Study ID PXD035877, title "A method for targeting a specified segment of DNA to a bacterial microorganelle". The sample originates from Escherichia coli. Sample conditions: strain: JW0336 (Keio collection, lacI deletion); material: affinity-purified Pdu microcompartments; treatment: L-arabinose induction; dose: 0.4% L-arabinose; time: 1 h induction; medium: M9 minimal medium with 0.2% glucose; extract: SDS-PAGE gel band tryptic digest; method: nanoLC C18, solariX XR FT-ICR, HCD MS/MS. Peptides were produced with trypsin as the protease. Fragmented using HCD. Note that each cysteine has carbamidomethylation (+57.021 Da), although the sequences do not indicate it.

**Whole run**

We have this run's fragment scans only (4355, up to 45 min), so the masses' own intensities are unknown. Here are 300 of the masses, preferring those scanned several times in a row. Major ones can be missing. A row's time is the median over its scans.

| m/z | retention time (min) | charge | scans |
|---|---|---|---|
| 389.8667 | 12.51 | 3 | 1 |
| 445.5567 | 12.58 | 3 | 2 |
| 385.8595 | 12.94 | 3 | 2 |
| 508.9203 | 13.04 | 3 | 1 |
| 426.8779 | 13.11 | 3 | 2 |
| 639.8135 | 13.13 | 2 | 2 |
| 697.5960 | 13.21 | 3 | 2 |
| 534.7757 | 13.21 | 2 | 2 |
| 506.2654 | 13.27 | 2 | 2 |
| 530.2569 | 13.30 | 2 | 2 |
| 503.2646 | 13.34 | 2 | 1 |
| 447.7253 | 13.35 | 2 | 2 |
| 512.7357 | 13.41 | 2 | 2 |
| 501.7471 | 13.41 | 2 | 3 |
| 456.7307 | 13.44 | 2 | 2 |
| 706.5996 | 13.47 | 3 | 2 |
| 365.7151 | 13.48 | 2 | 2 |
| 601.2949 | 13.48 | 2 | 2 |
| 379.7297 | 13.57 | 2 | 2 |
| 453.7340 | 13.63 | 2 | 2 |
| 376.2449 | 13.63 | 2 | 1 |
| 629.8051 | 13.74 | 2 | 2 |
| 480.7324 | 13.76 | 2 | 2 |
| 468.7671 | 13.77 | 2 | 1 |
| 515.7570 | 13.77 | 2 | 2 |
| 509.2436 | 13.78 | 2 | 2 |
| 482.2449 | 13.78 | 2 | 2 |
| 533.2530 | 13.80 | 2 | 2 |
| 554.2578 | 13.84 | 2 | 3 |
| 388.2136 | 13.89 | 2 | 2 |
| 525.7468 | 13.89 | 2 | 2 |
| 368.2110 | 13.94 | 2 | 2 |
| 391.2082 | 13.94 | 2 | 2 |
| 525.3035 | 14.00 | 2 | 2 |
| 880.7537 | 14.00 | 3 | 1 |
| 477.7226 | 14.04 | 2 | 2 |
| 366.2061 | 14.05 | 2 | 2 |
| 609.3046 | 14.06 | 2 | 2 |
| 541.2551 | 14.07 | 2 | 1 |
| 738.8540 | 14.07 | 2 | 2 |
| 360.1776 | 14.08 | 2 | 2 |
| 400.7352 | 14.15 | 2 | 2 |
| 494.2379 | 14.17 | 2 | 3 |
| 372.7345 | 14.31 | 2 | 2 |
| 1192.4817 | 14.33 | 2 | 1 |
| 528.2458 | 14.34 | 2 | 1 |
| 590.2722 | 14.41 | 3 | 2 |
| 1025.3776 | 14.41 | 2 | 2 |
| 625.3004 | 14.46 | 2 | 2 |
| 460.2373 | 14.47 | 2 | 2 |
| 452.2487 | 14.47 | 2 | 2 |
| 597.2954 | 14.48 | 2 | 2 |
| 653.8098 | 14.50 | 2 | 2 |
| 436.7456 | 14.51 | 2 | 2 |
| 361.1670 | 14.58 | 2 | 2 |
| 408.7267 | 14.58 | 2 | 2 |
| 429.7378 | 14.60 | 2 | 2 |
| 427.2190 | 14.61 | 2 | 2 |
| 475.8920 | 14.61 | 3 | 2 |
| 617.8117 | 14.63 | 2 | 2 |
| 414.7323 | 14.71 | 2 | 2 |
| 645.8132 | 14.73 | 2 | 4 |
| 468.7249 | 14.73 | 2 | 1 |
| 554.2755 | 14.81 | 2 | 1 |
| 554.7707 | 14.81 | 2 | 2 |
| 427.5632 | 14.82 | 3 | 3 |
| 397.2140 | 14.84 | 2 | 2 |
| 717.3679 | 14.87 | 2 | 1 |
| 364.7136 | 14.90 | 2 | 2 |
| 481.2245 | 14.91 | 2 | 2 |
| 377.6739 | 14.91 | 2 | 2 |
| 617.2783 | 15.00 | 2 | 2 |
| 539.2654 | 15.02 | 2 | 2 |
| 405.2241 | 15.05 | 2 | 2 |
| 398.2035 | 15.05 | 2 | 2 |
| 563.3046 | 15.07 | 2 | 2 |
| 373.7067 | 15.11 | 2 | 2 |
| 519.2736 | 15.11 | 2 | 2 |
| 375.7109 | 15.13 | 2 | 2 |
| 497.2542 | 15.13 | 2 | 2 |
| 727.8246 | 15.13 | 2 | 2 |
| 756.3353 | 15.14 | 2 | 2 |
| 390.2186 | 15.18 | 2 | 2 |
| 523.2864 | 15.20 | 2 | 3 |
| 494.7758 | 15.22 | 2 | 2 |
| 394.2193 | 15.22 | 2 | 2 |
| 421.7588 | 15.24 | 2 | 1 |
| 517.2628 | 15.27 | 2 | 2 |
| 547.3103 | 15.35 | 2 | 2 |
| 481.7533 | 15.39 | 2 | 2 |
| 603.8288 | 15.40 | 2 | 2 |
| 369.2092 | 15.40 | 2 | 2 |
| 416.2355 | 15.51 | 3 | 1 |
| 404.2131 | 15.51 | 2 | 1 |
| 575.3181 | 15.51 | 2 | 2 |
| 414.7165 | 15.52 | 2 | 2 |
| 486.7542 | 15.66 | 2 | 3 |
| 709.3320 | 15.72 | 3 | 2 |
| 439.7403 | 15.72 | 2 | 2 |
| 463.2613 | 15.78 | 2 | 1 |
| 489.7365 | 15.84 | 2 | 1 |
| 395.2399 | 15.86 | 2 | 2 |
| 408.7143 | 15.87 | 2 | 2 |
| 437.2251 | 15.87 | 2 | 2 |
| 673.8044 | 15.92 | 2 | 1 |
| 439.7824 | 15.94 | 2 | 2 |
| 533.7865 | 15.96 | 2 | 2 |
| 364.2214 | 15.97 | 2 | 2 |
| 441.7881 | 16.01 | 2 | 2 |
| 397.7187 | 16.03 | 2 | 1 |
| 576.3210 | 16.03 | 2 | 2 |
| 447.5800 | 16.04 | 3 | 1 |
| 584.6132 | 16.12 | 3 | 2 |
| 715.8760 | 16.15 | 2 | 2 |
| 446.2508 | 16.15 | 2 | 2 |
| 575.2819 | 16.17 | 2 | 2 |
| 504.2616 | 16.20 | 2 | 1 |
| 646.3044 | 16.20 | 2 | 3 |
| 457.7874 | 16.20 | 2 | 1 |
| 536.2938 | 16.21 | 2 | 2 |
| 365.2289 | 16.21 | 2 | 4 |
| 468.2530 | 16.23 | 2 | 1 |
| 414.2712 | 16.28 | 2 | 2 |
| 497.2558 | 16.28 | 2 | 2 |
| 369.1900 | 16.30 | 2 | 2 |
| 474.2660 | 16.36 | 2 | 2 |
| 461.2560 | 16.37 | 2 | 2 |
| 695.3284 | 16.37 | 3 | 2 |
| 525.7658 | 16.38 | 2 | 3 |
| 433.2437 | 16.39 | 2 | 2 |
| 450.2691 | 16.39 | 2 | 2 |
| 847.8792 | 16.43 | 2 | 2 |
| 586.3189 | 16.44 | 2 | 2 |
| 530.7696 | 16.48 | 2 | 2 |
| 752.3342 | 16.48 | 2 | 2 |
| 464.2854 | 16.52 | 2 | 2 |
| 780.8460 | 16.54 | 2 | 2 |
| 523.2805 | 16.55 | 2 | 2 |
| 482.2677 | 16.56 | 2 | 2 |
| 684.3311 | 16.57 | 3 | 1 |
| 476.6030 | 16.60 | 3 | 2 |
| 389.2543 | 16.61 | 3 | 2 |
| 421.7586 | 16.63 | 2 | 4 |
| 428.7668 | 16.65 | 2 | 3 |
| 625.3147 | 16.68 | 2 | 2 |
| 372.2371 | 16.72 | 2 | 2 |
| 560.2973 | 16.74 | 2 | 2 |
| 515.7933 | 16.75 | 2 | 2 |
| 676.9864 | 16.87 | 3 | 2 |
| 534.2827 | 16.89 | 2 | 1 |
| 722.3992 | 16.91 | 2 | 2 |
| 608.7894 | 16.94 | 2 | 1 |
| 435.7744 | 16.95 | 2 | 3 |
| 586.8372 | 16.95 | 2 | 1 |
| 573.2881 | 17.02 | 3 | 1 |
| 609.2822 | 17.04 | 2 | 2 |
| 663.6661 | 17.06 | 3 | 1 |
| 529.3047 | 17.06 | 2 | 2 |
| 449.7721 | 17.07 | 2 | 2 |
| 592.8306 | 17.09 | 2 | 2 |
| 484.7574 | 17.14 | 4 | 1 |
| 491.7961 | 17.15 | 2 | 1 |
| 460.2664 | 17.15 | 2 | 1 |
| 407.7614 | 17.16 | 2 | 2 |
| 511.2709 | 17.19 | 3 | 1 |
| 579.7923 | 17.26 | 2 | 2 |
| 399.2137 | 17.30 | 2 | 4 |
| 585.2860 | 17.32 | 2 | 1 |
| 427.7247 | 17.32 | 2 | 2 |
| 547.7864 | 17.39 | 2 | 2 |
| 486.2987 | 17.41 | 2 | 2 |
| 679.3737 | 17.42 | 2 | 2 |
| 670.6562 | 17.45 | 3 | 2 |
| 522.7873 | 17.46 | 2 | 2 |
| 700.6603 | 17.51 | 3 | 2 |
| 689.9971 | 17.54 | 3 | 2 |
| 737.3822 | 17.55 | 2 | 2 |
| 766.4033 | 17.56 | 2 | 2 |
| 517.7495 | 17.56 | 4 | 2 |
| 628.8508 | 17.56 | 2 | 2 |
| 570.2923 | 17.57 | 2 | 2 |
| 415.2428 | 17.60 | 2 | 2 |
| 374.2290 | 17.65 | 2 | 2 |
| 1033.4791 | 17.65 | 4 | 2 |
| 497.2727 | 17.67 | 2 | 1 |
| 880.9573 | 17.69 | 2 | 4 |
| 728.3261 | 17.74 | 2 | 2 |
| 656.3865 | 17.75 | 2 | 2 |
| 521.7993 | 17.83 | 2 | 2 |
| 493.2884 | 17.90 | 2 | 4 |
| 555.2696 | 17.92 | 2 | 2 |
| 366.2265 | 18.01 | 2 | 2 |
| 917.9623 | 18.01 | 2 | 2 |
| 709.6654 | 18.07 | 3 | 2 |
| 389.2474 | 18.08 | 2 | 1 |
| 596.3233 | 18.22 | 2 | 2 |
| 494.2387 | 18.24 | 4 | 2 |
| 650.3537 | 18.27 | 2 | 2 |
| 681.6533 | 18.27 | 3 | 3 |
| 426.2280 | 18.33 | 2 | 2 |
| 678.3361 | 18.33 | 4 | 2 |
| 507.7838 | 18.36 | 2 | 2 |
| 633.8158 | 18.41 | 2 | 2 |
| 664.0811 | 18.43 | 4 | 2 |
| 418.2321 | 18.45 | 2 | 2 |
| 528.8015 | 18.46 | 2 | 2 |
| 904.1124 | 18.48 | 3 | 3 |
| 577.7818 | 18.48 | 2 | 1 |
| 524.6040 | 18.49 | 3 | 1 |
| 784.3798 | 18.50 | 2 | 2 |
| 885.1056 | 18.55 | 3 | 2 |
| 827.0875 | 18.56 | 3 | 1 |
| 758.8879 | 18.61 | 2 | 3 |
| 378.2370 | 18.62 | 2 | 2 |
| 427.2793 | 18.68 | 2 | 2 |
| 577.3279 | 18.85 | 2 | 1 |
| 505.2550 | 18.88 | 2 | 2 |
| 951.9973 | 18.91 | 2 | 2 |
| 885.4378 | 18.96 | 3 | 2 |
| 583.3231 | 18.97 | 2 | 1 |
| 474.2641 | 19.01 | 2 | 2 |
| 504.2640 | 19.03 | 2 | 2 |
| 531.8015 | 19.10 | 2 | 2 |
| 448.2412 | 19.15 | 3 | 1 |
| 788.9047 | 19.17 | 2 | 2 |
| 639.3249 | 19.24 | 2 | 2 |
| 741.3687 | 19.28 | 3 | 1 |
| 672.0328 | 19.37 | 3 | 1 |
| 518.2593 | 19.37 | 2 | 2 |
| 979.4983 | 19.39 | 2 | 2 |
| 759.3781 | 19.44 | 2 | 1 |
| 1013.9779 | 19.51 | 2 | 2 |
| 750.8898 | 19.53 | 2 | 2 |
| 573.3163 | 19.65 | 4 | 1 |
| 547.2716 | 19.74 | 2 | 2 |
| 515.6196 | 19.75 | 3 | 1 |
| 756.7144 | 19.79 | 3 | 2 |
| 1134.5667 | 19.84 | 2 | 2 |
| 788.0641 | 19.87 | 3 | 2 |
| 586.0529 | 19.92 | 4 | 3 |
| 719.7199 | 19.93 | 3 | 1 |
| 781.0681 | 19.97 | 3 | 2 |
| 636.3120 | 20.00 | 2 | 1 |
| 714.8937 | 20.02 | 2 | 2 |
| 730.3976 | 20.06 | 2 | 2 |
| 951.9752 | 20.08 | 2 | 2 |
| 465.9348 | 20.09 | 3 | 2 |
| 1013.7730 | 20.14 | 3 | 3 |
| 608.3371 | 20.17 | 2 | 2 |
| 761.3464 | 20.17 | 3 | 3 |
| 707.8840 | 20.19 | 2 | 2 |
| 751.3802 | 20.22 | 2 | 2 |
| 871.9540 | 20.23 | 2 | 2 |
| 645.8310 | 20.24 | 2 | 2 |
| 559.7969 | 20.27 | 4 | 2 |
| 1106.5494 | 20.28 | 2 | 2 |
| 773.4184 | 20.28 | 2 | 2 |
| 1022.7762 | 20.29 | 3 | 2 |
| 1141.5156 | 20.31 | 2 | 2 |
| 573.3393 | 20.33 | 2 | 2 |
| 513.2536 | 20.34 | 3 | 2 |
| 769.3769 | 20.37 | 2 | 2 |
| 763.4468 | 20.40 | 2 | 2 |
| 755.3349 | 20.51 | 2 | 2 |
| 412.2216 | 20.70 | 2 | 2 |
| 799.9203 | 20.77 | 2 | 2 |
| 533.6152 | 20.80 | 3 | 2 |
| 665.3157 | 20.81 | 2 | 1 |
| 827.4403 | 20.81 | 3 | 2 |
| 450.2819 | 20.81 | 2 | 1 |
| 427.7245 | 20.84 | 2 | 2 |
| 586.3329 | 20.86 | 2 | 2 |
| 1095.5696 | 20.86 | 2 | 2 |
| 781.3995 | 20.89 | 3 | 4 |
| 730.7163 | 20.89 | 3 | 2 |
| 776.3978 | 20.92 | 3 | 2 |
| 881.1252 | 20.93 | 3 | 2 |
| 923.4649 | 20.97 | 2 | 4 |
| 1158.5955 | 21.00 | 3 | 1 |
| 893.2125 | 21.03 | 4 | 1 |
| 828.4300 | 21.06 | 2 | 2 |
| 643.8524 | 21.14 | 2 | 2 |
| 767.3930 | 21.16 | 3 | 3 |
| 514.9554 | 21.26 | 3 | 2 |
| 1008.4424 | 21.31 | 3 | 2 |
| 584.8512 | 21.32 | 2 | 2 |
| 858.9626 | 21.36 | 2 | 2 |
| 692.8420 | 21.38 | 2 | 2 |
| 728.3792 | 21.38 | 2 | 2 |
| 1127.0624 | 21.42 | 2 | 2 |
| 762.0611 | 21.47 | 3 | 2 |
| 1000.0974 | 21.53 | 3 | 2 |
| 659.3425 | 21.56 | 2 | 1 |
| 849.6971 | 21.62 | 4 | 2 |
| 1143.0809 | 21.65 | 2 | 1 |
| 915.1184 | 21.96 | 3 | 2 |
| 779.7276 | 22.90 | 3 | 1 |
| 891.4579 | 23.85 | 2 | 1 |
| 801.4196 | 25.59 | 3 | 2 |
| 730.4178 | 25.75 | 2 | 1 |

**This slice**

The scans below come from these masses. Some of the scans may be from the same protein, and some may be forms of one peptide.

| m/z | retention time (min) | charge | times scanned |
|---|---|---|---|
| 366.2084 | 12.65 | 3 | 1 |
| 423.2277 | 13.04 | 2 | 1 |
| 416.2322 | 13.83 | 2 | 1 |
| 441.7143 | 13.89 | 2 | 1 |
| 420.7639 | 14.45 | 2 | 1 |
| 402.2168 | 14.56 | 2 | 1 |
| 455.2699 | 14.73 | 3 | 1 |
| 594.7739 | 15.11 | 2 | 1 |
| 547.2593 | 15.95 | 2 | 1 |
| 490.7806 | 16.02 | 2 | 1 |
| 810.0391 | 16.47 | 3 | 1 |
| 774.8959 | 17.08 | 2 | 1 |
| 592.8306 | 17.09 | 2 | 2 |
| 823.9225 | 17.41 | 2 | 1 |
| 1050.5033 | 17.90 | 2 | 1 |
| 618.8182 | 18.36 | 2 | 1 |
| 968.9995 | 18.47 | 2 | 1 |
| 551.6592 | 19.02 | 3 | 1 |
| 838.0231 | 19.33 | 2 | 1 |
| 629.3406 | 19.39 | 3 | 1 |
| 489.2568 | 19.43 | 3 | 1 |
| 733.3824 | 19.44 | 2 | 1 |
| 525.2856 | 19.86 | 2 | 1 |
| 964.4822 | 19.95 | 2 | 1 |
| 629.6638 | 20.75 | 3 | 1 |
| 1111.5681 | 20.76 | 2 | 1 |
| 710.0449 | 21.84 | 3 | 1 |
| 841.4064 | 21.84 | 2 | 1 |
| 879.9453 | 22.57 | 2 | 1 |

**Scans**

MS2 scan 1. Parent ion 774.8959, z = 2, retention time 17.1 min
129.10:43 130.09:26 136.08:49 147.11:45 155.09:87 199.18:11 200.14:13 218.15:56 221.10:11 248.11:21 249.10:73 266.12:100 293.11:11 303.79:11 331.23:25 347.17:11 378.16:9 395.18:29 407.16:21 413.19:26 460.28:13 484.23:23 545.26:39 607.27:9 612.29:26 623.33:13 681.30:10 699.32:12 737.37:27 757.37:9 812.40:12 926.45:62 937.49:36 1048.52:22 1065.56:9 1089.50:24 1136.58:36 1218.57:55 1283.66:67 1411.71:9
Match: HQFAQSLNYEIAK
ID confidence: confident
Source protein: Phosphate acetyltransferase (pta, P0A9M8)
Fragment annotation: {"y1-H2O": 129.10, "y1-NH3": 130.09, "Imm-Y": 136.08, "y1": 147.11, "y2-H2O": 200.14, "y2": 218.15, "b2-H2O": 248.11, "b2-NH3": 249.10, "b2": 266.12, "int(YE)": 293.11, "y3": 331.23, "int(QFA)": 347.17, "b3-H2O": 395.18, "int(NYE)": 407.16, "b3": 413.19, "y4": 460.28, "b4": 484.23, "b9(2+)": 545.26, "b5": 612.29, "y5": 623.33, "b6-H2O": 681.30, "b6": 699.32, "y6": 737.37, "b7": 812.40, "b8": 926.45, "y8": 937.49, "y9-NH3": 1048.52, "y9": 1065.56, "b9": 1089.50, "y10": 1136.58, "b10": 1218.57, "y11": 1283.66, "y12": 1411.71}

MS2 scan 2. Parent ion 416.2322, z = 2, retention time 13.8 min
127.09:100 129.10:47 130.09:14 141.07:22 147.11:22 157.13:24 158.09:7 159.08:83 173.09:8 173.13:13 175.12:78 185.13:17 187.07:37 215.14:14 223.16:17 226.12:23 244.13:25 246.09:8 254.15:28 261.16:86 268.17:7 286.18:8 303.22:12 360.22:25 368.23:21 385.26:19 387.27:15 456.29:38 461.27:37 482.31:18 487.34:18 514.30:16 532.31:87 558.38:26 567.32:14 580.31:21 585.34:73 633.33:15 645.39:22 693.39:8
Match: DAIATVNK
ID confidence: confident
Source protein: Small ribosomal subunit protein bS1 (rpsA, P0AG69)
Fragment annotation: {"y1-H2O": 129.10, "y1-NH3": 130.09, "y1": 147.11, "a2": 159.08, "b2": 187.07, "y2-NH3": 244.13, "y2": 261.16, "int(IAT-H2O)": 268.17, "int(IAT)": 286.18, "y3": 360.22, "y4": 461.27, "y5-H2O": 514.30, "y5": 532.31, "y6": 645.39}

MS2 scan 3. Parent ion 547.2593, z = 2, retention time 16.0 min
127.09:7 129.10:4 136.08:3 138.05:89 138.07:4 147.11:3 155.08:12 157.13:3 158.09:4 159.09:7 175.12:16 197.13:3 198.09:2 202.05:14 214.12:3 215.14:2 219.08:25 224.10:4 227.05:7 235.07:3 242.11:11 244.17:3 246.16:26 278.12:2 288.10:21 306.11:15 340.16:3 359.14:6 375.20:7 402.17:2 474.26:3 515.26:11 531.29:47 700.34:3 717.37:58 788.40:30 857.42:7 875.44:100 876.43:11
Match: AM(+15.99)SAWGVEAR
ID confidence: confident
Source protein: Asparagine synthetase B [glutamine-hydrolyzing] (asnB, P22106)
Fragment annotation: {"b2-CH4SO": 155.08, "y1-NH3": 158.09, "Imm-W": 159.09, "y1": 175.12, "b2": 219.08, "int(M(+15.99)S)": 235.07, "b3-CH4SO": 242.11, "y2": 246.16, "a3": 278.12, "b3-H2O": 288.10, "b3": 306.11, "b4-H2O": 359.14, "y3": 375.20, "int(SAWG)": 402.17, "y4": 474.26, "precursor-CH4SO(2+)": 515.26, "y5": 531.29, "y6-NH3": 700.34, "y6": 717.37, "y7": 788.40, "y8-H2O": 857.42, "y8": 875.44}

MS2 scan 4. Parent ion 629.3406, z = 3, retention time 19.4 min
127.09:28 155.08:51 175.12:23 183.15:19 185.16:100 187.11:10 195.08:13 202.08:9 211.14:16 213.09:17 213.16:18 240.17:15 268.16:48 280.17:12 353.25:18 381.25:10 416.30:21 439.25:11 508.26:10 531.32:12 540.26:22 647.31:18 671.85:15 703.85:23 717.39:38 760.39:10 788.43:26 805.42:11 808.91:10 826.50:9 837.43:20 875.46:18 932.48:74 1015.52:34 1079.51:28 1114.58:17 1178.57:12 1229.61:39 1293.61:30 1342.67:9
Match: LVGPLIDVM(+15.99)GSAGEDLKR
ID confidence: confident
Source protein: Alanine--tRNA ligase (alaS, P00957)
Fragment annotation: {"int(GP-CO)": 127.09, "int(GP)": 155.08, "y1": 175.12, "int(PL-CO)": 183.15, "a2": 185.16, "int(PL)": 211.14, "b2": 213.16, "int(GPL)": 268.16, "int(GPLI)": 381.25, "y3": 416.30, "int(PLID)": 439.25, "y10-CH4SO(2+)": 508.26, "y4": 531.32, "y10(2+)": 540.26, "y12(2+)": 647.31, "y13-CH4SO(2+)": 671.85, "y13(2+)": 703.85, "y6": 717.39, "y14(2+)": 760.39, "y7": 788.43, "y15(2+)": 808.91, "y16(2+)": 837.43, "y8": 875.46, "y9": 932.48, "y10-CH4SO": 1015.52, "y10": 1079.51, "y11-CH4SO": 1114.58, "y11": 1178.57, "y12-CH4SO": 1229.61, "y12": 1293.61}

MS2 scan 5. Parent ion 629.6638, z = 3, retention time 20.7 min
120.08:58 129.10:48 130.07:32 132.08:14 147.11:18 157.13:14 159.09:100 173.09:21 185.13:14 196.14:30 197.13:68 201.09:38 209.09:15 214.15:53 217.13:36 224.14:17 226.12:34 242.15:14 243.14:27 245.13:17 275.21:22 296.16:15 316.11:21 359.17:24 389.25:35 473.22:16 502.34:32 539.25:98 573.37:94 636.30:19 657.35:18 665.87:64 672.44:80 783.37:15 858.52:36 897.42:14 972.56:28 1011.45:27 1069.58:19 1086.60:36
Match: QLAEDPFNNWVALNKK
ID confidence: confident
Source protein: Small ribosomal subunit protein bS1 (rpsA, P0AG69)
Fragment annotation: {"Imm-F": 120.08, "y1-H2O": 129.10, "y1": 147.11, "int(LA-CO)": 157.13, "Imm-W": 159.09, "int(AE-CO)": 173.09, "int(LA)": 185.13, "int(AE)": 201.09, "a2": 214.15, "int(PF-CO)": 217.13, "b2-H2O": 224.14, "b2": 242.15, "int(NK)": 243.14, "int(PF)": 245.13, "y2": 275.21, "b3-NH3": 296.16, "int(AED)": 316.11, "int(PFN)": 359.17, "y3": 389.25, "int(PFNN)": 473.22, "y4": 502.34, "b5-H2O": 539.25, "y5": 573.37, "b6-H2O": 636.30, "y11-NH3(2+)": 657.35, "y11(2+)": 665.87, "y6": 672.44, "b7-H2O": 783.37, "y7": 858.52, "b8-H2O": 897.42, "y8": 972.56, "b9-H2O": 1011.45, "y9-NH3": 1069.58, "y9": 1086.60}

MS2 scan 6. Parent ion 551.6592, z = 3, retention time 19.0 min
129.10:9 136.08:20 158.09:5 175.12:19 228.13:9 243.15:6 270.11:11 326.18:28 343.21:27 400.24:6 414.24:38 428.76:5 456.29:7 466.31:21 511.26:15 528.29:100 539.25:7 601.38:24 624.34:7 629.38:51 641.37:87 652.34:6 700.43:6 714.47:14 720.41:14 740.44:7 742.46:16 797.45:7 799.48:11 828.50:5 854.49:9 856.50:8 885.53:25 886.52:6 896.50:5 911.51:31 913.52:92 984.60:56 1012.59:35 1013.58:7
Match: RPVLYLGGGVINAPAR
ID confidence: confident
Source protein: Acetolactate synthase isozyme 1 large subunit (ilvB, P08142)
Fragment annotation: {"Imm-Y": 136.08, "y1-NH3": 158.09, "y1": 175.12, "int(IN)": 228.13, "y3-NH3": 326.18, "y3": 343.21, "b7(2+)": 400.24, "y4": 414.24, "b8(2+)": 428.76, "b4": 466.31, "y5-NH3": 511.26, "y5": 528.29, "a5": 601.38, "y6-NH3": 624.34, "b5": 629.38, "y6": 641.37, "a6": 714.47, "y7": 740.44, "b6": 742.46, "b7": 799.48, "a8": 828.50, "y9": 854.49, "b8": 856.50, "a9": 885.53, "b9-NH3": 896.50, "y10": 911.51, "b9": 913.52, "a10": 984.60, "b10": 1012.59}

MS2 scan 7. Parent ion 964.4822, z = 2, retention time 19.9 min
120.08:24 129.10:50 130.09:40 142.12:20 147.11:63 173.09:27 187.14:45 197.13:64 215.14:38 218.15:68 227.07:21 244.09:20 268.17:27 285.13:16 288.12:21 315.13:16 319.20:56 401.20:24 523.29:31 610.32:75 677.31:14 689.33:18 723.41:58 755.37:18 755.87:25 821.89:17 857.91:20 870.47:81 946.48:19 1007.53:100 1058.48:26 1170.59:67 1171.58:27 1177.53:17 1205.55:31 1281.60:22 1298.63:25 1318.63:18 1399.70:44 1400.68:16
Match: LTADQTQYHFLSGFTAK
ID confidence: confident
Source protein: Phosphoenolpyruvate carboxykinase (ATP) (pckA, Q8X733)
Fragment annotation: {"Imm-F": 120.08, "y1-H2O": 129.10, "y1-NH3": 130.09, "y1": 147.11, "int(TA)": 173.09, "a2": 187.14, "b2-H2O": 197.13, "b2": 215.14, "y2": 218.15, "int(DQ)": 244.09, "b3-H2O": 268.17, "int(HF)": 285.13, "int(ADQ)": 315.13, "y3": 319.20, "b4": 401.20, "y5": 523.29, "y6": 610.32, "y7": 723.41, "y13-H2O(2+)": 755.37, "y13-NH3(2+)": 755.87, "y14(2+)": 821.89, "y8": 870.47, "y9": 1007.53, "b9": 1058.48, "y10": 1170.59, "b10": 1205.55, "y11-NH3": 1281.60, "y11": 1298.63, "b11": 1318.63, "y12": 1399.70}

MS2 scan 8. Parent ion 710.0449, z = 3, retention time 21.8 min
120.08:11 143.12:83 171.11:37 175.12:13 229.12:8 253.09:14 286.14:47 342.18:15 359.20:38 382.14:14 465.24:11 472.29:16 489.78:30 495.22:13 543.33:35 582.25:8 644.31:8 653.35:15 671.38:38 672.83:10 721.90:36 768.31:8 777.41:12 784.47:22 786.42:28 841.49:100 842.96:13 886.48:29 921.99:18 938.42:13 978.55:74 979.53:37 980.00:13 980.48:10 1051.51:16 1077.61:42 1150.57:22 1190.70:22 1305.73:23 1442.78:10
Match: GLDASIEHDIVHGLQALPSR
ID confidence: confident
Source protein: Glutamine--fructose-6-phosphate aminotransferase [isomerizing] (glmS, Q8XEG2)
Fragment annotation: {"a2": 143.12, "b2": 171.11, "y1": 175.12, "int(LD)": 229.12, "int(HD)": 253.09, "b3": 286.14, "y3-NH3": 342.18, "y3": 359.20, "int(EHD)": 382.14, "y4": 472.29, "y9(2+)": 489.78, "int(IEHD)": 495.22, "y5": 543.33, "b12(2+)": 644.31, "y6": 671.38, "b13(2+)": 672.83, "y13(2+)": 721.90, "y14-H2O(2+)": 777.41, "y7": 784.47, "y14(2+)": 786.42, "y8": 841.49, "y15(2+)": 842.96, "y16(2+)": 886.48, "y17(2+)": 921.99, "b9": 938.42, "y9": 978.55, "b10": 1051.51, "y10": 1077.61, "b11": 1150.57, "y11": 1190.70, "y12": 1305.73, "y13": 1442.78}

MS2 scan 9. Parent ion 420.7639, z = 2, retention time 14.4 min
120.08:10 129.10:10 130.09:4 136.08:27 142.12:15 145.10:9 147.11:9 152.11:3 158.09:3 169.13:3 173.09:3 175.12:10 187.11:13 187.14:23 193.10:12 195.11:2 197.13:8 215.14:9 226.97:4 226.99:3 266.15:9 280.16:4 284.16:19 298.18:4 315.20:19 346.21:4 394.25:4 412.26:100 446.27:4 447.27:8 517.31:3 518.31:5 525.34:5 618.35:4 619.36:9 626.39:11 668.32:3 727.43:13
Match: ITTLPPAK
ID confidence: confident
Source protein: Fumarate reductase flavoprotein subunit (frdA, P00363)
Fragment annotation: {"y1-H2O": 129.10, "y1-NH3": 130.09, "y1": 147.11, "a2": 187.14, "int(PP)": 195.11, "b2-H2O": 197.13, "b2": 215.14, "int(PPA)": 266.15, "b3-H2O": 298.18, "y3": 315.20, "y4-H2O": 394.25, "y4": 412.26, "y5": 525.34, "y6": 626.39, "y7": 727.43}

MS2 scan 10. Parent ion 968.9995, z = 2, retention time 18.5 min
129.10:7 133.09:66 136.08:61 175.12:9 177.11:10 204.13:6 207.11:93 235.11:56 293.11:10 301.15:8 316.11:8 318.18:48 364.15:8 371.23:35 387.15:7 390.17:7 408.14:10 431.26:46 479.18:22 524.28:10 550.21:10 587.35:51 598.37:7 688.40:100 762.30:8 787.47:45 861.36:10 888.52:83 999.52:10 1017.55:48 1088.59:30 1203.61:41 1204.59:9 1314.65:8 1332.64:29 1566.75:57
Match: LEKAYEDAETVTGVINGK
ID confidence: confident
Source protein: Small ribosomal subunit protein bS1 (rpsA, P0AG69)
Fragment annotation: {"y1-H2O": 129.10, "Imm-Y": 136.08, "y2": 204.13, "int(AY-CO)": 207.11, "int(AY)": 235.11, "int(YE)": 293.11, "y3-NH3": 301.15, "int(EDA)": 316.11, "y3": 318.18, "int(AYE)": 364.15, "b3": 371.23, "int(YED)": 408.14, "y4": 431.26, "int(AYED)": 479.18, "y6": 587.35, "y7": 688.40, "y8": 787.47, "y9": 888.52, "y10": 1017.55, "y11": 1088.59, "y12": 1203.61, "y13-H2O": 1314.65, "b12-H2O": 1332.64, "y15": 1566.75}

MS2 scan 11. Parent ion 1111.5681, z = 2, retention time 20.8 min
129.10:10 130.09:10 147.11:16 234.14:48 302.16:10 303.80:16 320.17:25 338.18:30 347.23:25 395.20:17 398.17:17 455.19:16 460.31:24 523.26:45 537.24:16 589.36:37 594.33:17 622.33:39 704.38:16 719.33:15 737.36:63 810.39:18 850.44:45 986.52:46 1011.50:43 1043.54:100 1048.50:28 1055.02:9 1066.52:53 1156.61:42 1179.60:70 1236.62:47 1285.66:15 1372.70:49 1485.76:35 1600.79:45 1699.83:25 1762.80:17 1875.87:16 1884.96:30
Match: ISHGQVDLSELGPNADELLSK
ID confidence: confident
Source protein: Glutamine--fructose-6-phosphate aminotransferase [isomerizing] (glmS, Q8XEG2)
Fragment annotation: {"y1-H2O": 129.10, "y1-NH3": 130.09, "y1": 147.11, "y2": 234.14, "b3-H2O": 320.17, "b3": 338.18, "y3": 347.23, "b4": 395.20, "int(PNAD)": 398.17, "y4": 460.31, "b5": 523.26, "y5": 589.36, "a6": 594.33, "b6": 622.33, "y6": 704.38, "b7": 737.36, "b8": 850.44, "y9": 986.52, "y19(2+)": 1011.50, "y10": 1043.54, "b10-H2O": 1048.50, "y20(2+)": 1055.02, "b10": 1066.52, "y11": 1156.61, "b11": 1179.60, "b12": 1236.62, "y12": 1285.66, "y13": 1372.70, "y14": 1485.76, "y15": 1600.79, "b17": 1762.80, "y18": 1884.96}

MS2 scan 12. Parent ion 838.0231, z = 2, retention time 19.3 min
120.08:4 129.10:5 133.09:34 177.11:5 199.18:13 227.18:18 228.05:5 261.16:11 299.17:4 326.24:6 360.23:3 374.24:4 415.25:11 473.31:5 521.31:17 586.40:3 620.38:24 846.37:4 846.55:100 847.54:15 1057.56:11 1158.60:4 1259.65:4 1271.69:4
Match: not identified

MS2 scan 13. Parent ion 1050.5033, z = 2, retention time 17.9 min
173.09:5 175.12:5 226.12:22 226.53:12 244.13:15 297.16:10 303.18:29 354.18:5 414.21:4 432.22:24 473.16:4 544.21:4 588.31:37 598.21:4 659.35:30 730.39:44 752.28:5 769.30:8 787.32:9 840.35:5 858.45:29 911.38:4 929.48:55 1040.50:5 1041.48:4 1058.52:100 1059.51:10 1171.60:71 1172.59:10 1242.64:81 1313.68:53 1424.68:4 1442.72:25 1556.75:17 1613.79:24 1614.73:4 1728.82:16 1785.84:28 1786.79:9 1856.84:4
Match: AATAGN(+0.98)GNEAAIEAQAAGVEQR
ID confidence: confident
Source protein: Fumarate reductase flavoprotein subunit (frdA, P00363)
Fragment annotation: {"int(AT)": 173.09, "y1": 175.12, "b3-H2O": 226.12, "b3": 244.13, "b4-H2O": 297.16, "y2": 303.18, "b5-H2O": 354.18, "y3-H2O": 414.21, "y3": 432.22, "y5": 588.31, "y6": 659.35, "y7": 730.39, "b9": 787.32, "b10-H2O": 840.35, "y8": 858.45, "b11-H2O": 911.38, "y9": 929.48, "y10": 1058.52, "y11": 1171.60, "y12": 1242.64, "y13": 1313.68, "y14": 1442.72, "y15": 1556.75, "y16": 1613.79, "y17": 1728.82, "y18": 1785.84}

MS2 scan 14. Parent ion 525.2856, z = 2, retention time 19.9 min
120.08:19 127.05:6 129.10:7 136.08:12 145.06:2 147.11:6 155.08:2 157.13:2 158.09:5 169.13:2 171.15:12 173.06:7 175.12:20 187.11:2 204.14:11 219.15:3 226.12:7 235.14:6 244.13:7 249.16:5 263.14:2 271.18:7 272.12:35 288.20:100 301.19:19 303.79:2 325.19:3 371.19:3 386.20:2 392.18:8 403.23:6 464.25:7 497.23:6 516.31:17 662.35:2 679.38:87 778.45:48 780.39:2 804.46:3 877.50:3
Match: GDVVYLDLR
ID confidence: confident
Source protein: Fumarate reductase flavoprotein subunit (frdA, P00363)
Fragment annotation: {"Imm-Y": 136.08, "a2": 145.06, "y1-NH3": 158.09, "b2": 173.06, "y1": 175.12, "int(VY-CO)": 235.14, "a3": 244.13, "int(VY)": 263.14, "y2-NH3": 271.18, "b3": 272.12, "y2": 288.20, "b4": 371.19, "y3-NH3": 386.20, "int(YLD)": 392.18, "y3": 403.23, "y4": 516.31, "y5-NH3": 662.35, "y5": 679.38, "y6": 778.45}

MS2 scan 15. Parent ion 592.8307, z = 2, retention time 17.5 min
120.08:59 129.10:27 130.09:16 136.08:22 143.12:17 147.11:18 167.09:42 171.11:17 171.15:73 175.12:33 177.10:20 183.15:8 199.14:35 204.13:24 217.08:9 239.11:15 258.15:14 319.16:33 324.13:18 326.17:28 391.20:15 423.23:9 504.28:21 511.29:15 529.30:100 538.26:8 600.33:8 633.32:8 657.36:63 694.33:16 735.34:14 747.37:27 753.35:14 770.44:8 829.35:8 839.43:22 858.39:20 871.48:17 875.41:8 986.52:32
Match: no peptide assigned
Part of the spectrum fits: VVNTLGAPIDGK (2+, m/z 592.34): y1 147.11, b2 199.14, y2 204.13, y3 319.16, y5 529.30, y6 600.33, y7 657.36, y8 770.44

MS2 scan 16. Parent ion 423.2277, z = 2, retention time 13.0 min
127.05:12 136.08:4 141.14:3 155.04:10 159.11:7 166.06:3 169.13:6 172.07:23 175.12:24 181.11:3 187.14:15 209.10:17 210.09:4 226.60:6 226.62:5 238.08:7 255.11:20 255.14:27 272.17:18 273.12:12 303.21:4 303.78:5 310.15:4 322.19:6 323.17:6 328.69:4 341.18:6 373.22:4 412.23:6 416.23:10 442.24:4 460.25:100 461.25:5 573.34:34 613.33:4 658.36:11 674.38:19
Match: GNTISTPR
ID confidence: confident
Source protein: Fumarate reductase flavoprotein subunit (frdA, P00363)
Fragment annotation: {"b2-NH3": 155.04, "b2": 172.07, "y1": 175.12, "b3-H2O": 255.11, "y2-NH3": 255.14, "y2": 272.17, "b3": 273.12, "y6-H2O(2+)": 328.69, "y3": 373.22, "y4-H2O": 442.24, "y4": 460.25, "y5": 573.34, "y6": 674.38}

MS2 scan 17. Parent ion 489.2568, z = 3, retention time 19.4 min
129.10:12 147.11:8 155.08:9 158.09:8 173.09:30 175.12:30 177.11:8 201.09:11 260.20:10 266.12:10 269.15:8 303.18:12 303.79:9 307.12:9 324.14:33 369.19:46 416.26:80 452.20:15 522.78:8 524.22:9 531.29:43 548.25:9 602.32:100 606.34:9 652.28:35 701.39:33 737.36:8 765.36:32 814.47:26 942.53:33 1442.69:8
Match: AEWHQLVADLQR
ID confidence: confident
Source protein: Acetolactate synthase isozyme 1 large subunit (ilvB, P08142)
Fragment annotation: {"y1-NH3": 158.09, "a2": 173.09, "y1": 175.12, "b2": 201.09, "int(HQ)": 266.12, "y2": 303.18, "int(WH)": 324.14, "y3": 416.26, "int(WHQ)": 452.20, "b4": 524.22, "y4": 531.29, "y5": 602.32, "b5": 652.28, "y6": 701.39, "a6": 737.36, "b6": 765.36, "y7": 814.47, "y8": 942.53}

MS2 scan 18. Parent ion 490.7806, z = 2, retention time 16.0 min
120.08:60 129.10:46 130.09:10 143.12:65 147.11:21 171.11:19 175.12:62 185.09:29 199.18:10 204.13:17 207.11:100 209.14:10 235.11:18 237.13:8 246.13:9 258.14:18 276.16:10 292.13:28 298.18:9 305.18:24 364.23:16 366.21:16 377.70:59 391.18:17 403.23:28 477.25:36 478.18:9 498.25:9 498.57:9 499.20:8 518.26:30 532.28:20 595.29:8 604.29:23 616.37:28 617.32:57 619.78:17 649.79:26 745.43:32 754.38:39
Match: IIHVDIDR
ID confidence: confident
Source protein: Acetolactate synthase isozyme 1 large subunit (ilvB, P08142)
Fragment annotation: {"y1": 175.12, "a2": 199.18, "b3": 364.23, "y6(2+)": 377.70, "y3": 403.23, "y4": 518.26, "y5": 617.32, "y6": 754.38}

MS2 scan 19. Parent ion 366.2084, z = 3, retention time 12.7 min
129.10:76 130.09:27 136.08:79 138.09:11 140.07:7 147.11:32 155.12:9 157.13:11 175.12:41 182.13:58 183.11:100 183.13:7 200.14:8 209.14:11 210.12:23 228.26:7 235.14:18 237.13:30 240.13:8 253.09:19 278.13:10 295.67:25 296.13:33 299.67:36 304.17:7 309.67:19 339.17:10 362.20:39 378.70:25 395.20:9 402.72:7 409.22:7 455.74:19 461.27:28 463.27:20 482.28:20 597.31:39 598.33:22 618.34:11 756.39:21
Match: QVLGTHVSQK
ID confidence: confident
Source protein: Alanine--tRNA ligase (alaS, P00957)
Fragment annotation: {"y1-H2O": 129.10, "y1-NH3": 130.09, "y2(2+)": 138.09, "y1": 147.11, "a2": 200.14, "b2-H2O": 210.12, "int(GTH-H2O)": 278.13, "int(GTH)": 296.13, "y5(2+)": 299.67, "b6-H2O(2+)": 309.67, "y3": 362.20, "y7(2+)": 378.70, "int(GTHV)": 395.20, "b8-H2O(2+)": 402.72, "int(LGTH)": 409.22, "y4": 461.27, "y5": 598.33, "b6-H2O": 618.34, "y7": 756.39}

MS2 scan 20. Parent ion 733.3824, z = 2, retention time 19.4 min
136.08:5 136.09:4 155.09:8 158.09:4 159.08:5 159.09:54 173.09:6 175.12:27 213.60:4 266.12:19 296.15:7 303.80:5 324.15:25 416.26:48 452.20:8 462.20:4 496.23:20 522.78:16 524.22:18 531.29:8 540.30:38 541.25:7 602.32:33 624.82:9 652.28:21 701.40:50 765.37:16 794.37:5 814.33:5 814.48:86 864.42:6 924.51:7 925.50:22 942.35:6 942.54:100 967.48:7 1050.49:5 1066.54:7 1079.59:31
The same neutral mass as scan 17, in a different charge state and at about the same time. The peaks in common include that scan's b6, y1, y3, y4, y5, y6, y7 and y8.
Match: AEWHQLVADLQR
ID confidence: confident
Source protein: Acetolactate synthase isozyme 1 large subunit (ilvB, P08142)
Fragment annotation: {"y1-NH3": 158.09, "Imm-W": 159.09, "a2": 173.09, "y1": 175.12, "int(HQ)": 266.12, "int(WH-CO)": 296.15, "int(WH)": 324.15, "y3": 416.26, "int(WHQ)": 452.20, "a4": 496.23, "b4": 524.22, "y4": 531.29, "y9(2+)": 540.30, "y5": 602.32, "y10-NH3(2+)": 624.82, "b5": 652.28, "y6": 701.40, "b6": 765.37, "y7": 814.48, "y8-H2O": 924.51, "y8-NH3": 925.50, "y8": 942.54, "b9": 1050.49, "y9": 1079.59}

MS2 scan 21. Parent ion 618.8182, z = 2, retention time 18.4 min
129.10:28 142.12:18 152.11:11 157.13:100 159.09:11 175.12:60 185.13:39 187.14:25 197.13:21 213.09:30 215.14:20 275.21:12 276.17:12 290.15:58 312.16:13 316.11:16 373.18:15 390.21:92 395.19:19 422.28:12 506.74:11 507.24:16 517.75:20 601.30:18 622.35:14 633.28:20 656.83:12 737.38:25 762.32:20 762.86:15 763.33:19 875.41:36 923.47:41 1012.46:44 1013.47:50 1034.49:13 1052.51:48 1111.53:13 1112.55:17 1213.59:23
Match: AIEWDEAFKK
ID confidence: confident
Source protein: Asparagine synthetase B [glutamine-hydrolyzing] (asnB, P22106)
Fragment annotation: {"y1-H2O": 129.10, "a2": 157.13, "Imm-W": 159.09, "b2": 185.13, "y2": 275.21, "int(DEA)": 316.11, "y3": 422.28, "y8-H2O(2+)": 517.75, "y5": 622.35, "y6": 737.38, "y7": 923.47, "y8-H2O": 1034.49, "y8": 1052.51}

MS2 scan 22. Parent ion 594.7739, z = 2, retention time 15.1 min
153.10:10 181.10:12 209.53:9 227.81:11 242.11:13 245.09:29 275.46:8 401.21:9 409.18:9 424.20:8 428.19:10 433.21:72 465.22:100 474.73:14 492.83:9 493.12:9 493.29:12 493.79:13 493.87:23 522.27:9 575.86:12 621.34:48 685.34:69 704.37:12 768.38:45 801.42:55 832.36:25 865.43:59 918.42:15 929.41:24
Match: ASTPM(+15.99)YLM(+15.99)SR
ID confidence: confident
Source protein: Asparagine synthetase B [glutamine-hydrolyzing] (asnB, P22106)
Fragment annotation: {"b3-H2O": 242.11, "y3": 409.18, "y7-CH4SO(2+)": 433.21, "y7(2+)": 465.22, "y4": 522.27, "y5": 685.34, "y6": 832.36, "y7": 929.41}

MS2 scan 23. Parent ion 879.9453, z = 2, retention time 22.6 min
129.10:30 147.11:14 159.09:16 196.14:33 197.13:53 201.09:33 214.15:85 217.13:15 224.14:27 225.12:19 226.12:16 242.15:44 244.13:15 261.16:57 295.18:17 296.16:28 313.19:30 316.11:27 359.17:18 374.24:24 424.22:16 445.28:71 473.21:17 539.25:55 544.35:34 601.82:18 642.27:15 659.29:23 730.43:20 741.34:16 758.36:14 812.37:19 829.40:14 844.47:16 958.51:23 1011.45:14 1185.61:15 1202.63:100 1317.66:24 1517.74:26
Against scan 5, this peptide measures about 128.09 Da lighter. Recurring here: scan 5's b2 and y1. Shifted by that mass: that scan's y3 to 261.16 (y2 here), y4 to 374.24 (y3 here), y5 to 445.28 (y4 here), y6 to 544.35 (y5 here), y8 to 844.47 (y7 here).
Match: QLAEDPFNNWVALNK
ID confidence: confident
Source protein: Small ribosomal subunit protein bS1 (rpsA, P0AG69)
Fragment annotation: {"y1-H2O": 129.10, "y1": 147.11, "Imm-W": 159.09, "int(AE)": 201.09, "a2": 214.15, "b2-H2O": 224.14, "b2-NH3": 225.12, "b2": 242.15, "y2-NH3": 244.13, "y2": 261.16, "b3-H2O": 295.18, "b3-NH3": 296.16, "b3": 313.19, "int(AED)": 316.11, "int(PFN)": 359.17, "y3": 374.24, "b4-H2O": 424.22, "y4": 445.28, "int(PFNN)": 473.21, "b5-H2O": 539.25, "y5": 544.35, "y10(2+)": 601.82, "int(PFNNW)": 659.29, "int(PFNNWV)": 758.36, "y7": 844.47, "y8": 958.51, "b9-H2O": 1011.45, "y10-NH3": 1185.61, "y10": 1202.63, "y11": 1317.66, "y13": 1517.74}

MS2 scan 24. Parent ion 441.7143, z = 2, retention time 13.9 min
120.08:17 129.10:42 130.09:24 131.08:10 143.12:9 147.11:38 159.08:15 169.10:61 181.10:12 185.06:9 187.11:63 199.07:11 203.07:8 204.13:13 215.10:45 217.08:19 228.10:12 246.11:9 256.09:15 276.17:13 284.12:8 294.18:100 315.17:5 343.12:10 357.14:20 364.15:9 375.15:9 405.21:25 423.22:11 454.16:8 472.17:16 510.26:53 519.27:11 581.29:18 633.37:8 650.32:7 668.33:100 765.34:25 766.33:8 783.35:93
Match: VDSASEFK
ID confidence: confident
Source protein: Alanine--tRNA ligase (alaS, P00957)
Fragment annotation: {"Imm-F": 120.08, "y1-H2O": 129.10, "y1-NH3": 130.09, "int(SA-CO)": 131.08, "y1": 147.11, "int(SA)": 159.08, "int(DS-H2O)": 185.06, "a2": 187.11, "int(SE-H2O)": 199.07, "int(DS)": 203.07, "b2": 215.10, "int(SE)": 217.08, "int(SAS-H2O)": 228.10, "int(SAS)": 246.11, "y2-H2O": 276.17, "b3-H2O": 284.12, "y2": 294.18, "int(SEF)": 364.15, "int(SASE)": 375.15, "y3-H2O": 405.21, "y3": 423.22, "y4": 510.26, "y5": 581.29, "y6-H2O": 650.32, "y6": 668.33, "y7-H2O": 765.34, "y7-NH3": 766.33, "y7": 783.35}

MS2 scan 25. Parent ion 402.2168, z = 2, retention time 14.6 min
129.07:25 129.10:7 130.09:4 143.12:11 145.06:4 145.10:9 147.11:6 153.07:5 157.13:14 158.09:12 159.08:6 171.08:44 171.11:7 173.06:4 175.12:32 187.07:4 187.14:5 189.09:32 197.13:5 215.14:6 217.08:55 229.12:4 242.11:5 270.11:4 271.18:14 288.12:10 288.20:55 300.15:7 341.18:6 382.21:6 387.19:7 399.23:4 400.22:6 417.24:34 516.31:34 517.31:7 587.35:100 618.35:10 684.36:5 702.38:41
Match: TDAVELR
ID confidence: confident
Source protein: Asparagine synthetase B [glutamine-hydrolyzing] (asnB, P22106)
Fragment annotation: {"int(AV-CO)": 143.12, "y1-NH3": 158.09, "int(DA-CO)": 159.08, "int(AV)": 171.11, "y1": 175.12, "int(DA)": 187.07, "a2": 189.09, "b2": 217.08, "int(VE)": 229.12, "b3-H2O": 270.11, "y2-NH3": 271.18, "b3": 288.12, "y2": 288.20, "int(AVE)": 300.15, "b4": 387.19, "y3-H2O": 399.23, "y3-NH3": 400.22, "y3": 417.24, "y4": 516.31, "y5": 587.35, "y6-H2O": 684.36, "y6": 702.38}

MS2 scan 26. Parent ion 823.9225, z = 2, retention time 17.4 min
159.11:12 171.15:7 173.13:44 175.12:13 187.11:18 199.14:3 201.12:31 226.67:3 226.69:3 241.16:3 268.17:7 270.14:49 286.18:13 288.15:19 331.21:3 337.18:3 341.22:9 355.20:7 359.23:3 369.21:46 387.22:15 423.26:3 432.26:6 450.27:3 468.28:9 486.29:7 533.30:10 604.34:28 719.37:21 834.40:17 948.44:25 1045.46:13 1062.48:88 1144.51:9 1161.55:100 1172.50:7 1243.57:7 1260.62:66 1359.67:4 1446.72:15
Match: SISVVVNNDDATTGVR
ID confidence: confident
Source protein: Bifunctional aspartokinase/homoserine dehydrogenase 1 (thrA, P00561)
Fragment annotation: {"int(SV-CO)": 159.11, "int(VV-CO)": 171.15, "a2": 173.13, "y1": 175.12, "int(SV)": 187.11, "int(VV)": 199.14, "b2": 201.12, "int(SVV-H2O)": 268.17, "b3-H2O": 270.14, "int(SVV)": 286.18, "b3": 288.15, "y3": 331.21, "a4": 359.23, "b4-H2O": 369.21, "b4": 387.22, "y4": 432.26, "b5-H2O": 468.28, "b5": 486.29, "y5": 533.30, "y6": 604.34, "y7": 719.37, "y8": 834.40, "y9": 948.44, "y10-NH3": 1045.46, "y10": 1062.48, "y11": 1161.55, "y12": 1260.62, "y14": 1446.72}

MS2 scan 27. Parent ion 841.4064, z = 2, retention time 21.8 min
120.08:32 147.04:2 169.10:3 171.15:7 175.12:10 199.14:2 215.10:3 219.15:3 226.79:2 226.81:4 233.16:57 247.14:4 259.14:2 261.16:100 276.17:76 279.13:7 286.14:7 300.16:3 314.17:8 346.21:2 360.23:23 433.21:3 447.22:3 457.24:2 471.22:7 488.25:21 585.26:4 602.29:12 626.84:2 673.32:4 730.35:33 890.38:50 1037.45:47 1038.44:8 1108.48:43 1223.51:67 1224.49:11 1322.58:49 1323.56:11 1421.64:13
Match: LFVVDAFCGANPDTR
ID confidence: confident
Source protein: Phosphoenolpyruvate carboxykinase (ATP) (pckA, Q8X733)
Fragment annotation: {"Imm-F": 120.08, "int(VV-CO)": 171.15, "y1": 175.12, "int(VV)": 199.14, "int(VD)": 215.10, "int(FV-CO)": 219.15, "a2": 233.16, "int(FV)": 247.14, "y2-NH3": 259.14, "b2": 261.16, "y2": 276.17, "int(VDA)": 286.14, "int(VVD)": 314.17, "int(FVV)": 346.21, "b3": 360.23, "int(VDAF)": 433.21, "y4-NH3": 471.22, "y4": 488.25, "y5-NH3": 585.26, "y5": 602.29, "y6": 673.32, "y7": 730.35, "y8": 890.38, "y9": 1037.45, "y10": 1108.48, "y11": 1223.51, "y12": 1322.58, "y13": 1421.64}

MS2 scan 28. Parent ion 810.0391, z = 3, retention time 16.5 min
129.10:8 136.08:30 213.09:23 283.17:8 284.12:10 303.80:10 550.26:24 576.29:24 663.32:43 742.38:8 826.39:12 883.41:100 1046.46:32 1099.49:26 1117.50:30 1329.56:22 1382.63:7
Match: KLEHYAQNDPDAYGYSGALCR
ID confidence: probable
Source protein: Serine/threonine kinase YeaG (yeaG, P0ACY5)
Fragment annotation: {"Imm-Y": 136.08, "int(DP)": 213.09, "int(PDA)": 284.12, "b9(2+)": 550.26, "y5": 576.29, "y6": 663.32, "b6": 742.38, "y7": 826.39, "y8": 883.41, "y9": 1046.46, "y10-H2O": 1099.49, "y10": 1117.50, "y12": 1329.56, "b12": 1382.63}

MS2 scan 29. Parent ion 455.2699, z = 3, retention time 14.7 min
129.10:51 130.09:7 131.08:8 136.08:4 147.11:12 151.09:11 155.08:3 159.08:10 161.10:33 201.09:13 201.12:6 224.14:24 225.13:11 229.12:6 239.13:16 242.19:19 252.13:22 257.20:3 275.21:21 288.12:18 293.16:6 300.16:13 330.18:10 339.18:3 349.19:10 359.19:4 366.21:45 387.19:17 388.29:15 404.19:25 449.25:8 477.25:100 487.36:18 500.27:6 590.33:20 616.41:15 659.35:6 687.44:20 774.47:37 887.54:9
Match: unidentified

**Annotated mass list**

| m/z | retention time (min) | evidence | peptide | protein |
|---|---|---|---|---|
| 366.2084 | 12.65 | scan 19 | QVLGTHVSQK | alaS |
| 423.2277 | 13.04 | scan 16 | GNTISTPR | frdA |
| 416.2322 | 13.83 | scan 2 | DAIATVNK | rpsA |
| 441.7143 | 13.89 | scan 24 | VDSASEFK | alaS |
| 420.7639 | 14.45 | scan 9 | ITTLPPAK | frdA |
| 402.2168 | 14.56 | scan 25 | TDAVELR | asnB |
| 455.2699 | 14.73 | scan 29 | unknown | - |
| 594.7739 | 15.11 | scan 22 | ASTPM(+15.99)YLM(+15.99)SR | asnB |
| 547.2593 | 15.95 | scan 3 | AM(+15.99)SAWGVEAR | asnB |
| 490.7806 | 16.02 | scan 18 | IIHVDIDR | ilvB |
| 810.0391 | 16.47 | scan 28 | KLEHYAQNDPDAYGYSGALCR | yeaG |
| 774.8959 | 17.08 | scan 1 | HQFAQSLNYEIAK | pta |
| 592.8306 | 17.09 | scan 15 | unknown | - |
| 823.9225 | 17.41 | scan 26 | SISVVVNNDDATTGVR | thrA |
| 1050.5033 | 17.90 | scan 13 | AATAGN(+0.98)GNEAAIEAQAAGVEQR | frdA |
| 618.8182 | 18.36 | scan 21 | AIEWDEAFKK | asnB |
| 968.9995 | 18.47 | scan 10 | LEKAYEDAETVTGVINGK | rpsA |
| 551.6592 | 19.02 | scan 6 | RPVLYLGGGVINAPAR | ilvB |
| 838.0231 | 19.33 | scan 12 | unknown | - |
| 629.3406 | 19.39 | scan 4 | LVGPLIDVM(+15.99)GSAGEDLKR | alaS |
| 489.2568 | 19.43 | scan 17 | AEWHQLVADLQR | ilvB |
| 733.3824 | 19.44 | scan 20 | AEWHQLVADLQR | ilvB |
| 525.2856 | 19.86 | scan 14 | GDVVYLDLR | frdA |
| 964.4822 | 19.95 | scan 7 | LTADQTQYHFLSGFTAK | pckA |
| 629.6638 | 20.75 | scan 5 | QLAEDPFNNWVALNKK | rpsA |
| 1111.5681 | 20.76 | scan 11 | ISHGQVDLSELGPNADELLSK | glmS |
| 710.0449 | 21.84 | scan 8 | GLDASIEHDIVHGLQALPSR | glmS |
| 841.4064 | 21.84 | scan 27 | LFVVDAFCGANPDTR | pckA |
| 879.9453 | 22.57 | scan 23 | QLAEDPFNNWVALNK | rpsA |

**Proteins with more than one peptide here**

- Scans 2, 5, 10 and 23: 4 peptides of Small ribosomal subunit protein bS1 (rpsA, P0AG69). These scans cover residues 98-115, 435-450 and 529-536 of its 557 residues.
- Scans 3, 21, 22 and 25: 4 peptides of Asparagine synthetase B [glutamine-hydrolyzing] (asnB, P22106). These scans cover residues 12-18, 326-335, 392-401 and 528-537 of its 554 residues.
- Scans 4, 19 and 24: 3 peptides of Alanine--tRNA ligase (alaS, P00957). These scans cover residues 334-351, 452-459 and 576-585 of its 876 residues.
- Scans 6, 17, 18 and 20: 3 peptides of Acetolactate synthase isozyme 1 large subunit (ilvB, P08142). These scans cover residues 213-228, 303-310 and 344-355 of its 562 residues.
- Scans 7 and 27: 2 peptides of Phosphoenolpyruvate carboxykinase (ATP) (pckA, Q8X733). These scans cover residues 118-132 and 374-390 of its 540 residues.
- Scans 8 and 11: 2 peptides of Glutamine--fructose-6-phosphate aminotransferase [isomerizing] (glmS, Q8XEG2). These scans cover residues 272-292 and 425-444 of its 609 residues.
- Scans 9, 13, 14 and 16: 4 peptides of Fumarate reductase flavoprotein subunit (frdA, P00363). These scans cover residues 302-318, 415-436 and 571-578 of its 602 residues.